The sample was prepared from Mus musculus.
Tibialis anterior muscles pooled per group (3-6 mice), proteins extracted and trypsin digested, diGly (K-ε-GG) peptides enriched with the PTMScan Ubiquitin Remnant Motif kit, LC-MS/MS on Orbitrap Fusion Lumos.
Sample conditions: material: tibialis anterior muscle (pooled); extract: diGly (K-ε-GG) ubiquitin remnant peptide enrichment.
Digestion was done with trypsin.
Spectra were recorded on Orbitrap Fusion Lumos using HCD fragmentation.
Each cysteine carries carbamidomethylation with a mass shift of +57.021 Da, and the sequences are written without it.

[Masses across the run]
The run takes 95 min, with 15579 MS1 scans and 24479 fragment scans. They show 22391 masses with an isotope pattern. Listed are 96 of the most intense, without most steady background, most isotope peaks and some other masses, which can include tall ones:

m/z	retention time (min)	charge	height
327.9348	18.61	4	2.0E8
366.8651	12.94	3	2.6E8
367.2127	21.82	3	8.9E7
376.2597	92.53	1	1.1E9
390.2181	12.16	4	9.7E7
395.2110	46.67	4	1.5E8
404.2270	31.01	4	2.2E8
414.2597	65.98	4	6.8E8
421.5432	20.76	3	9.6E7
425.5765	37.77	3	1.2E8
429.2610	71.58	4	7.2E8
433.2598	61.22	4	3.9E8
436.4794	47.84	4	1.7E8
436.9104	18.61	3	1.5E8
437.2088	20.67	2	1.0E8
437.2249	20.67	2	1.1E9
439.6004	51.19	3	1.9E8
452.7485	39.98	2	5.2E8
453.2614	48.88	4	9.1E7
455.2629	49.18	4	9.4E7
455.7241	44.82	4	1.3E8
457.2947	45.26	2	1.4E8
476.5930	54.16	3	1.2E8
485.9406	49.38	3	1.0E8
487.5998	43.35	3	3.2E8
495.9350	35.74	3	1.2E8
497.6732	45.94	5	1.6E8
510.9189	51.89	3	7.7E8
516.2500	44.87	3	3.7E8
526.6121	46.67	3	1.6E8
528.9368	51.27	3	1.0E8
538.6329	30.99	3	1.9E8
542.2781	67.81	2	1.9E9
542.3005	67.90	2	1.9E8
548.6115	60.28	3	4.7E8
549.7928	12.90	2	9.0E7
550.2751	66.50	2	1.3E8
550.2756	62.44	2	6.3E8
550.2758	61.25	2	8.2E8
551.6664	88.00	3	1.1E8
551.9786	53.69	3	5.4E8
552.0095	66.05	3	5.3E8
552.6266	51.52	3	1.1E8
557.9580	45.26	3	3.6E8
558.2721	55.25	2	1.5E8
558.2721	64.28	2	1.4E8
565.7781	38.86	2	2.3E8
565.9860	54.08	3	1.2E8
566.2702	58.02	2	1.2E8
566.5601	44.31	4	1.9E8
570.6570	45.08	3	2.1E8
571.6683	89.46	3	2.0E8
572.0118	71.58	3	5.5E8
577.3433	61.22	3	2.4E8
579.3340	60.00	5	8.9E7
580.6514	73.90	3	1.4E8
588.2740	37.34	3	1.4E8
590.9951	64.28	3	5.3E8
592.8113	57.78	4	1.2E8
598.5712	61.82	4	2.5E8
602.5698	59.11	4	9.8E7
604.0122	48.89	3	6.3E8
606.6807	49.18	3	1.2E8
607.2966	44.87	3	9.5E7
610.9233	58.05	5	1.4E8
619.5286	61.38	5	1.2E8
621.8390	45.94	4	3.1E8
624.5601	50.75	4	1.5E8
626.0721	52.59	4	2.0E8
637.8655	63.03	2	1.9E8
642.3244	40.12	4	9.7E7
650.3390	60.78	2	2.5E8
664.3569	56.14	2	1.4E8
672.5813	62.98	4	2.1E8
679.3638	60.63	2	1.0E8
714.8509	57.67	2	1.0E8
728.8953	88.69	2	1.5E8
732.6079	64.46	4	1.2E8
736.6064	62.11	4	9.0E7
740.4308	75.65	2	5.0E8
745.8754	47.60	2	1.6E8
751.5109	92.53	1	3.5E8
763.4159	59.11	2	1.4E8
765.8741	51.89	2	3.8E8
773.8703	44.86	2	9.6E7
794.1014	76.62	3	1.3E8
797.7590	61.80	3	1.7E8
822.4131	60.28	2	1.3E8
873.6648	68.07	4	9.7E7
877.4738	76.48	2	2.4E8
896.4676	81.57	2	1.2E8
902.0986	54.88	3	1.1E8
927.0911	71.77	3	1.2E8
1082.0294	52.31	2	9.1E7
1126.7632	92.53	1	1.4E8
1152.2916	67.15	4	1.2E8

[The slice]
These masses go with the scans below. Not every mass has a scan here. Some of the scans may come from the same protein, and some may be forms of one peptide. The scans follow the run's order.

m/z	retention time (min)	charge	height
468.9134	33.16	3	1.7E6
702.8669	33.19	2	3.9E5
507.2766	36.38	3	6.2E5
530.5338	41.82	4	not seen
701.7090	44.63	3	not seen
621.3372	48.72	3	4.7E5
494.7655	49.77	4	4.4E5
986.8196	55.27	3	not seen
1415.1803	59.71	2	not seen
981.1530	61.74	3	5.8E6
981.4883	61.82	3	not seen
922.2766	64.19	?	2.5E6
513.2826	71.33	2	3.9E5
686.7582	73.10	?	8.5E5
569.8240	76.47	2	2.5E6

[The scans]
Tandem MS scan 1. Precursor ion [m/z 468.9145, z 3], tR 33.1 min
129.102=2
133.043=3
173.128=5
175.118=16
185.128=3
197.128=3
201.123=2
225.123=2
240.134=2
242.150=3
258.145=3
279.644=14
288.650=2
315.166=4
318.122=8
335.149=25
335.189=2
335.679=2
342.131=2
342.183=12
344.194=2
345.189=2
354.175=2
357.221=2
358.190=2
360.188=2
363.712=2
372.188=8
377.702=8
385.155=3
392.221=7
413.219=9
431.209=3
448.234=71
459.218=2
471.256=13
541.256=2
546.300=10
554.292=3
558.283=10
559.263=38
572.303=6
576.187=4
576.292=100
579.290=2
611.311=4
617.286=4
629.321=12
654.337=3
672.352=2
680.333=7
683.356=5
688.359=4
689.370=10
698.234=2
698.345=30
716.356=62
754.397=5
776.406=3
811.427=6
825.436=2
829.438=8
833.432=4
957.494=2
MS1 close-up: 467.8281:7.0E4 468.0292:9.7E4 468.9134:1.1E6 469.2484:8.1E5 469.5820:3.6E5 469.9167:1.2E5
Ions assigned: y4 576.292, y3 448.234, b6 716.356, y4-17 559.263, b6-18 698.345, y2 335.149, y1 175.118, b3 471.256, b5 629.321, y5 689.370, y4-18 558.283, b2 372.188, b7 829.438, y2-17 318.122, b7-18 811.427, b4 572.303, VT-28 internal 173.128, b5-18 611.311, y7 833.432, b5^2 315.166, a6 688.359, IQ internal 242.150, immonium C(cam) 133.043, b4-18 554.292, y6 776.406, VTG internal 258.145, y3-17 431.209, b8 957.494, y4^2 288.650, b2-18 354.175, y5^2 345.189, VT internal 201.123, a2 344.194, y5-17 672.352, VTG-18 internal 240.134
Rank 1: K(+114.04)EVTGSIQLCR
Probability correct: 99%
From: Sarcoplasmic/endoplasmic reticulum calcium ATPase 1 (Atp2a1, Q8R429)

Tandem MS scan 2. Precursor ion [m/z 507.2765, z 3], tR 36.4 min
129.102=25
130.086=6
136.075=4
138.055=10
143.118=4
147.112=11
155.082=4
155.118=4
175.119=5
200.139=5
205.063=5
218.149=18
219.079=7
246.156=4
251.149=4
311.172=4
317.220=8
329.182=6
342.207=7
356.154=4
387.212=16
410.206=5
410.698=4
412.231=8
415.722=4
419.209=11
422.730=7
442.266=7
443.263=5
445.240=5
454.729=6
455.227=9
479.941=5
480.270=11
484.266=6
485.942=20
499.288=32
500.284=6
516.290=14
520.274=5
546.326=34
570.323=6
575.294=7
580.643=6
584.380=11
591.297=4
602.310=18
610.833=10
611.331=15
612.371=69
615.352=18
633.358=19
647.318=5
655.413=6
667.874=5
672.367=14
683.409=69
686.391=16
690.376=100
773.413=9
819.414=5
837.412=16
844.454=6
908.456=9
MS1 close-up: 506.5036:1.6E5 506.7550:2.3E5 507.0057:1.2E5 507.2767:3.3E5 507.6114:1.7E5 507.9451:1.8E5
Ions assigned: y8 690.376, b6 612.371, b7 683.409, y6 546.326, b5 499.288, y1-18 129.102, p-64^3 485.942, y7 633.358, y2 218.149, b13^2 602.310, y7-18 615.352, y9 837.412, y9-64^2 387.212, y8-18 672.367, y9^2 419.209, a6 584.380, y1 147.112, y9-64 773.413, y10 908.456, y3 317.220, AM(+15.99) internal 219.079, b4 442.266, y10-64^2 422.730, b7^2 342.207, y10^2 454.729, a7 655.413, b3 329.182, y1-17 130.086, y10-64 844.454, M(+15.99)G internal 205.063, y9-18^2 410.206, b2 200.139, b8^2 415.722, y9-17^2 410.698, b3-18 311.172
Rank 1: KAEIGIAM(+15.99)GSGTAVAK
Probability correct: 99%
From: Sarcoplasmic/endoplasmic reticulum calcium ATPase 1 (Atp2a1, Q8R429) (or a close relative)

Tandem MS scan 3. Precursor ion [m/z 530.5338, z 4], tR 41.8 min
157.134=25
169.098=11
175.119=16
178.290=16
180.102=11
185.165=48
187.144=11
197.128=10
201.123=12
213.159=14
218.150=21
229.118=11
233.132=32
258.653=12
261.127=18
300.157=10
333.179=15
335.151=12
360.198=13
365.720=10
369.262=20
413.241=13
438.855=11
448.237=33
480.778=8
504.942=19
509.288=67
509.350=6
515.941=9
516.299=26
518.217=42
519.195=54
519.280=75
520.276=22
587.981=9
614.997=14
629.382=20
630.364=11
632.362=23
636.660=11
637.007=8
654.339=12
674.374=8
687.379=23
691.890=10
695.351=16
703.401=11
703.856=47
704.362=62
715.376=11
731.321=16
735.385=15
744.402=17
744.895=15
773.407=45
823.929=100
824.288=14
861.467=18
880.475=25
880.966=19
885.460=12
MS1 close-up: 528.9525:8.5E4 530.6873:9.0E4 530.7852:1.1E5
Ions assigned: y14^2 823.929, y9^2 509.288, a2 185.165, y13^2 773.407, y15^2 880.475, y11^2 687.379, y1 175.119, y12^2 744.895, b2 213.159, b3 360.198, y10^2 630.364, y13^3 515.941, y8^2 480.778
Rank 1: VIM(+15.99)ITGDNK(+114.04)GTAIAICRR
Probability correct: 99%
From: Sarcoplasmic/endoplasmic reticulum calcium ATPase 1 (Atp2a1, Q8R429)

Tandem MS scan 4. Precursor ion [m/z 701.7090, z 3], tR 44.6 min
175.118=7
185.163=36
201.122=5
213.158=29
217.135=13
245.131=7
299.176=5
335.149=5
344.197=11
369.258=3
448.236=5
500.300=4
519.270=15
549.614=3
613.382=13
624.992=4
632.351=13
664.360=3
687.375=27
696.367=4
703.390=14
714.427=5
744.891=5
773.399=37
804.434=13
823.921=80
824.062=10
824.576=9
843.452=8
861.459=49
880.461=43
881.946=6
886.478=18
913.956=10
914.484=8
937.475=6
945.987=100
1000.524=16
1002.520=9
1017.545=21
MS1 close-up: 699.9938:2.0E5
Against scan 3, this peptide measures about 16.00 Da lighter. The peaks in common include scan 3's b2, y1, y11^2, y12^2, y13^2, y14^2 and y15^2. Shifted by that mass: that scan's b3 to 344.197.
Ions assigned: y16^2 945.987, y14^2 823.921, y15^2 880.461, y13^2 773.399, a2 185.163, b2 213.158, y11^2 687.375, y9 1017.545, y9-17 1000.524, IM-28 internal 217.135, b3 344.197, y17^2 1002.520, IM internal 245.131, y1 175.118, y16-17^2 937.475, y12^2 744.891
Rank 1: VIMITGDNK(+114.04)GTAIAICRR
Probability correct: 99%
From: Sarcoplasmic/endoplasmic reticulum calcium ATPase 1 (Atp2a1, Q8R429)

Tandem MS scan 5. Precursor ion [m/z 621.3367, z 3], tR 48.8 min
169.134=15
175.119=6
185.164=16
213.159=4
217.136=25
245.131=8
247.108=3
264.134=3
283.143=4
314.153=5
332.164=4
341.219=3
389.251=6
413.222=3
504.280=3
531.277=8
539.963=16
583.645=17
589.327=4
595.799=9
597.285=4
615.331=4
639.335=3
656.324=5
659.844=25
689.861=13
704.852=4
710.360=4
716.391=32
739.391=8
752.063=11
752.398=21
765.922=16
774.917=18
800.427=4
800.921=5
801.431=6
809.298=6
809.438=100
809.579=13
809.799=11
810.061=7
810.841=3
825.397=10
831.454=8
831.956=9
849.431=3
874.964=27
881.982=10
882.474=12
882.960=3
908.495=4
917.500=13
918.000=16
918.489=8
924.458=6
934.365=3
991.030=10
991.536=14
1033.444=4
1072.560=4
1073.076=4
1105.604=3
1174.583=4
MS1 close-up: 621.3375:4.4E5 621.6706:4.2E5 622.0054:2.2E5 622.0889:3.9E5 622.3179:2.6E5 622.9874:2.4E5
Ions assigned: y14^2 809.438, y12^2 716.391, y15^2 874.964, a2 217.136, y11^2 659.844, y15^3 583.645, VI-28 internal 185.164, y14^3 539.963, y13^2 765.922, y10^2 595.799, b2 245.131, y9^2 531.277, y3 389.251, y1 175.119, y14-17^2 800.921, b3-18 314.153, VI internal 213.159, p-18^3 615.331, b3 332.164, b4-18 413.222, y4 504.280
Rank 1: IMSVIKEWGTGRDTLR
Probability correct: 99%
From: Sarcoplasmic/endoplasmic reticulum calcium ATPase 1 (Atp2a1, Q8R429)
Likely also present: NTFHKDVVVDLVCYR [z=3] - y4 597.285, y5 710.360, y6 825.397, y7 924.458

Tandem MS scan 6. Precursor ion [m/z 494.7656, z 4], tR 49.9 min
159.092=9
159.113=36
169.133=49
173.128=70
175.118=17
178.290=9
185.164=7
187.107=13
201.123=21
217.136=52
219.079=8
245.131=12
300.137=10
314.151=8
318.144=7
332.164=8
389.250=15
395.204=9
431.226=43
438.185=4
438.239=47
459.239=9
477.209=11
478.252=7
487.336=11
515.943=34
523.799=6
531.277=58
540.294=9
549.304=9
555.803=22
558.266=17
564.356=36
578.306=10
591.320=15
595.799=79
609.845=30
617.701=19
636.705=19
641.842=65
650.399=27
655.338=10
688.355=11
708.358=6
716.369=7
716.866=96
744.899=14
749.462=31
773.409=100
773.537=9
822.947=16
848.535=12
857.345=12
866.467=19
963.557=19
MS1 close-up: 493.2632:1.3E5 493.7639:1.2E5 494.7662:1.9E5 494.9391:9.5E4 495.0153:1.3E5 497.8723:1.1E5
Against scan 5, the neutral mass is about 114.05 Da heavier. Shared peaks include that scan's b2, b3, y1, y3, y9^2 and y10^2. Moved by the same mass, divided by the ion's charge: that scan's y11^2 to 716.866, y12^2 to 773.409, y13^2 to 822.947, y14^2 to 866.467.
Ions assigned: y12^2 773.409, y11^2 716.866, y10^2 595.799, y9^2 531.277, a2 217.136, y8^2 438.239, b4 431.226, SV-28 internal 159.113, y12^3 515.943, y14^2 866.467, y1 175.118, K(+114.04)EW internal 558.266, y13^2 822.947, y3 389.250, SV internal 187.107, b2 245.131, immonium W 159.092, b3-18 314.151, MS internal 219.079, b3 332.164, y11^3 478.252, y11-17^2 708.358
Rank 1: IMSVIK(+114.04)EWGTGRDTLR
Probability correct: 99%
From: Sarcoplasmic/endoplasmic reticulum calcium ATPase 1 (Atp2a1, Q8R429)

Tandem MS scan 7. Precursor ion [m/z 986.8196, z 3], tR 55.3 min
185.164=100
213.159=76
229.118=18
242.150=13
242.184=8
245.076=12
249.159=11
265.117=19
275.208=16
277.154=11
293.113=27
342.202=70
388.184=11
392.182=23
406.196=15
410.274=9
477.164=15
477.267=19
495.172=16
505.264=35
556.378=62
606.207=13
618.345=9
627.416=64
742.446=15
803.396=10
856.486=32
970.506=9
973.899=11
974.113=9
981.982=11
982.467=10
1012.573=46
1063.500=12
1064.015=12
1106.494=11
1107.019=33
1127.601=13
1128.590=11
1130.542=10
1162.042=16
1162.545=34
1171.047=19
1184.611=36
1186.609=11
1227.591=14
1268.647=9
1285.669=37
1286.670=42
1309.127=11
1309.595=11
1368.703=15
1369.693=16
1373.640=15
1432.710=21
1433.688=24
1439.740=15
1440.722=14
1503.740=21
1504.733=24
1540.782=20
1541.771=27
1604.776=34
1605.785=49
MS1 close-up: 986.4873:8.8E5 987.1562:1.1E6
Ions assigned: no ion series assigned
Rank 1: unassigned

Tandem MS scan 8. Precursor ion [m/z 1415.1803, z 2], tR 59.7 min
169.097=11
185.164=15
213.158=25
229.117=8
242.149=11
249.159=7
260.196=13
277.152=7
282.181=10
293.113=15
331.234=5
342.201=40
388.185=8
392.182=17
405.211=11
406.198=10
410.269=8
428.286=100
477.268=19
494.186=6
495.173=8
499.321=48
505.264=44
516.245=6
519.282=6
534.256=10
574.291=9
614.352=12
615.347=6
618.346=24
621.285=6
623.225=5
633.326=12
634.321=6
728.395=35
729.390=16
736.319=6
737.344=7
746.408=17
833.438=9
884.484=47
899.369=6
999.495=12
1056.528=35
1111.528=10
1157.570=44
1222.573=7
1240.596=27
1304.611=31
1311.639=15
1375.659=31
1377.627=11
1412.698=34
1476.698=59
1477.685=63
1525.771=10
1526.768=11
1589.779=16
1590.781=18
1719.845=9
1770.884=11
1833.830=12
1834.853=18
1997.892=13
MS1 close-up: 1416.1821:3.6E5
Ions assigned: y4 428.286, y15 1476.698, y5 499.321, y9 884.484, b4 505.264, y12 1157.570, b3 342.201, y7 728.395, y11 1056.528, y15-64 1412.698, y13 1304.611, y14 1375.659, b2 213.158, b5 618.346, a4 477.268, y16 iso1 1590.781, b6 746.408, VEY internal 392.182, b6-17 729.390, y16 1589.779, a2 185.164, EY internal 293.113, y2 260.196, y18 1833.830, y6 614.352, y10 999.495, YLQ internal 405.211, LQ internal 242.149, AP internal 169.097, EYL internal 406.198, PAL internal 282.181, b9 1111.528, EYLQ internal 534.256, b7 833.438, EYL-18 internal 388.185, SYDE internal 495.173, VE internal 229.117, YL internal 277.152, YL-28 internal 249.159, b10-18 1222.573, QSYD internal 494.186, y3 331.234
Rank 1: IVEYLQSYDEITAM(+15.99)TGDGVNDAPALK
Probability correct: 99%
From: Sarcoplasmic/endoplasmic reticulum calcium ATPase 1 (Atp2a1, Q8R429)

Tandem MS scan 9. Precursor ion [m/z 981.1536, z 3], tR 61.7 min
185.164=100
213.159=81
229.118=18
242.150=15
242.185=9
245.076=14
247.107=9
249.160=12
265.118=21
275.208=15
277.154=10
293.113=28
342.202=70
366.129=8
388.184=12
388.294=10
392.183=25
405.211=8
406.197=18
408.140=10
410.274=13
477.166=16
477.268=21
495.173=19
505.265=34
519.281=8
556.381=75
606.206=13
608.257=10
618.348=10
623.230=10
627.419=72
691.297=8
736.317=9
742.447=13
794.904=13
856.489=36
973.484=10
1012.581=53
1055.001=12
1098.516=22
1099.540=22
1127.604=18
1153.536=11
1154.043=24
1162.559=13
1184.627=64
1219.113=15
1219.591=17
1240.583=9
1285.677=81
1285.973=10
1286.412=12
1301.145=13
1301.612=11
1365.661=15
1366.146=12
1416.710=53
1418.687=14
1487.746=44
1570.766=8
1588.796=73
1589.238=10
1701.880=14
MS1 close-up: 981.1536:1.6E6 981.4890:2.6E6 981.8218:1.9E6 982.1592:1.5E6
Compared with scan 8, this peptide measures about 112.09 Da heavier. Shared peaks include scan 8's b2, b3, b4 and b5. Moved by the same mass: that scan's y13 to 1416.710 (y14 here), y14 to 1487.746 (y15 here), y15 to 1588.796 (y16 here), y16 to 1701.880 (y17 here).
Ions assigned: a2 185.164, b2 213.159, y13 1285.677, y5 556.381, y16 1588.796, y6 627.419, b3 342.202, y12 1184.627, y10 1012.581, y14 1416.710, y15 1487.746, y8 856.489, b4 505.265, EY internal 293.113, VEY internal 392.183, y22-17^2 1154.043, y21^2 1098.516, a4 477.268, EY-28 internal 265.118, SYDE internal 495.173, EYL internal 406.197, VE internal 229.118, y11 1127.604, y2 275.208, y23^2 1219.113, LQ internal 242.150, DE internal 245.076, y17 1701.880, PALK internal 410.274, y16^2 794.904, y7 742.447, y22^2 1162.559, EYL-18 internal 388.184, y20^2 1055.001, YL-28 internal 249.160, y22-18^2 1153.536, y3 388.294, YL internal 277.154, b5 618.348, y19^2 973.484, YDE internal 408.140, b10 1240.583, LK internal 242.185, YLQ internal 405.211, SYD internal 366.129
Rank 1: IVEYLQSYDEITAMTGDGVNDAPALKK
Probability correct: 99%
From: Sarcoplasmic/endoplasmic reticulum calcium ATPase 1 (Atp2a1, Q8R429)

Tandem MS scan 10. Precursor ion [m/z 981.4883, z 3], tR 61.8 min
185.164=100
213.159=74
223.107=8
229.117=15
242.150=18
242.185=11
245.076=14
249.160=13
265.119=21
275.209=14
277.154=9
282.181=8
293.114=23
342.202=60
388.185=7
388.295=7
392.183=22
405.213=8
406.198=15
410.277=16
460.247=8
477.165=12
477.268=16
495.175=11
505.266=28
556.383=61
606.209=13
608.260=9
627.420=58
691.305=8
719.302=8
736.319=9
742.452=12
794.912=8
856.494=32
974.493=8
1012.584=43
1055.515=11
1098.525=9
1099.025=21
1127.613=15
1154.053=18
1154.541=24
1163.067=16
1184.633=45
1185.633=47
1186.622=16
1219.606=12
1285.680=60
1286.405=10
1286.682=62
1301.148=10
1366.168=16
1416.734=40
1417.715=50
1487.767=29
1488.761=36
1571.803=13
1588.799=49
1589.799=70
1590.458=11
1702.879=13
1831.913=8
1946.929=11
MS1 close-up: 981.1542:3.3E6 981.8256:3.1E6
Ions assigned: a2 185.164, b2 213.159, y16 iso1 1589.799, y13 iso1 1286.682, y5 556.383, b3 342.202, y13 1285.680, y6 627.420, y16 1588.799, y12 iso1 1185.633, y12 1184.633, y10 1012.584, y14 1416.734, y15 iso1 1488.761, y8 856.494, y15 1487.767, b4 505.266, EY internal 293.114, VEY internal 392.183, y21^2 iso1 1099.025, EY-28 internal 265.119, y22-17^2 1154.053, LQ internal 242.150, PALK internal 410.277, EYL internal 406.198, VE internal 229.117, y11 1127.613, y2 275.209, DE internal 245.076, y16-17 1571.803, YL-28 internal 249.160, y7 742.452, SYDE internal 495.175, y21^2 1098.525, YL internal 277.154, PAL internal 282.181, y16^2 794.912, YLQ internal 405.213, y3 388.295
Rank 1: IVEYLQSYDEITAMTGDGVNDAPALKK isolated at M+1
Probability correct: 20%
Other possibilities: IVEYLQ(+0.98)SYDEITAMTGDGVNDAPALKK, 5%
From: Sarcoplasmic/endoplasmic reticulum calcium ATPase 1 (Atp2a1, Q8R429), if the peptide is right

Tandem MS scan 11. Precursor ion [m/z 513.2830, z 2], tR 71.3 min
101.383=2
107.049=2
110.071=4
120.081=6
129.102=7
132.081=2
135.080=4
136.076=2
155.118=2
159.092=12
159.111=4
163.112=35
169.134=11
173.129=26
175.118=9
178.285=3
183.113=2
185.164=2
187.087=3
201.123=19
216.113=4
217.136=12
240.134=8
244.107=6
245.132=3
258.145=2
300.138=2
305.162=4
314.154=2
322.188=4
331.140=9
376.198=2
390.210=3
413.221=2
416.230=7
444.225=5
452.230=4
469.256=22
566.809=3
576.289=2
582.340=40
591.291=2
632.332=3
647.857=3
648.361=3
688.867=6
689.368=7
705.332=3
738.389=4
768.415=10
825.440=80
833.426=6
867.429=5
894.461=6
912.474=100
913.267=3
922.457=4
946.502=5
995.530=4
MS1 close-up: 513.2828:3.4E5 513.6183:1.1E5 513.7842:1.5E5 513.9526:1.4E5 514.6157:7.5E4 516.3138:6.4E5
Ions assigned: y7 912.474, y6 825.440, y4 582.340, a2 173.129, y3 469.256, b2 201.123, immonium W 159.092, y5 768.415, SGW internal 331.140, y1 175.118, b3-18 240.134, a4 416.230, GW internal 244.107, immonium F 120.081, y7-18 894.461, b7-18 833.426, b4 444.225, GW-28 internal 216.113, y2 322.188, y3-17 452.230, y2-17 305.162, b2-18 183.113, b3 258.145, y5-17^2 376.198, y6^2 413.221
Rank 1: ISGWLFFR
Probability correct: 99%
From: Sarcoplasmic/endoplasmic reticulum calcium ATPase 1 (Atp2a1, Q8R429) (or a close relative)

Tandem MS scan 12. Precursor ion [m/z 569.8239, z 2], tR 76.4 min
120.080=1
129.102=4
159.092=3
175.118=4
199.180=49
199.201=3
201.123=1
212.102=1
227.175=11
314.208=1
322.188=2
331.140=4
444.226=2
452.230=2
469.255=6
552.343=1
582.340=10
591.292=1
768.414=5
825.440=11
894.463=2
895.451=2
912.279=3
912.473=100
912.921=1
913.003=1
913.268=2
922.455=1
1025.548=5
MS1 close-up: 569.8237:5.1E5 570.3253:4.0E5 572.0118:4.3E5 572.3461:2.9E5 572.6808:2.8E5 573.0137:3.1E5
Against scan 11, the neutral mass is about 113.08 Da heavier. Recurring here: scan 11's y1, y2, y3, y4, y5, y6 and y7. Shifted by that mass: scan 11's b2 to 314.208 (b3 here).
Ions assigned: y7 912.473, a2 199.180, y6 825.440, b2 227.175, y4 582.340, y3 469.255, y8 1025.548, y5 768.414, SGW internal 331.140, y1 175.118, immonium W 159.092, ISGW internal 444.226, y2 322.188, y7-17 895.451, y3-17 452.230, y7-18 894.463, immonium F 120.080, b3 314.208, IS internal 201.123
Rank 1: LISGWLFFR
Probability correct: 99%
From: Sarcoplasmic/endoplasmic reticulum calcium ATPase 1 (Atp2a1, Q8R429) (or a close relative)

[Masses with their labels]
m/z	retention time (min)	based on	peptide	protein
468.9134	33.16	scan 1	K(+114.04)EVTGSIQLCR	Atp2a1
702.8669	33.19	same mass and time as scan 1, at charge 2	K(+114.04)EVTGSIQLCR	Atp2a1
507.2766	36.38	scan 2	KAEIGIAM(+15.99)GSGTAVAK	Atp2a1 (or a close relative)
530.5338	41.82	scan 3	VIM(+15.99)ITGDNK(+114.04)GTAIAICRR	Atp2a1
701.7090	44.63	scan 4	VIMITGDNK(+114.04)GTAIAICRR	Atp2a1
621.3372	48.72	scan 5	IMSVIKEWGTGRDTLR	Atp2a1
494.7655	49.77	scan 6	IMSVIK(+114.04)EWGTGRDTLR	Atp2a1
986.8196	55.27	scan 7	unlabelled	-
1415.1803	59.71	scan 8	IVEYLQSYDEITAM(+15.99)TGDGVNDAPALK	Atp2a1
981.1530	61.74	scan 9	IVEYLQSYDEITAMTGDGVNDAPALKK	Atp2a1
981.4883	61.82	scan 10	IVEYLQSYDEITAMTGDGVNDAPALKK isolated at M+1 (only a guess)	Atp2a1, if the peptide is right
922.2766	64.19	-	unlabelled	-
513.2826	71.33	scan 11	ISGWLFFR	Atp2a1 (or a close relative)
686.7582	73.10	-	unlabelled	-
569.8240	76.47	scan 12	LISGWLFFR	Atp2a1 (or a close relative)

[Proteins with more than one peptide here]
- Scans 1, 2, 3, 4, 5, 6, 8, 9, 11 and 12: 8 peptides of Sarcoplasmic/endoplasmic reticulum calcium ATPase 1 (Atp2a1, Q8R429). These scans cover residues 545-560, 605-615, 621-638, 687-728 and 828-836 of its 994 residues. 3 of the peptides could also come from a close relative. Scan 10 may belong here too.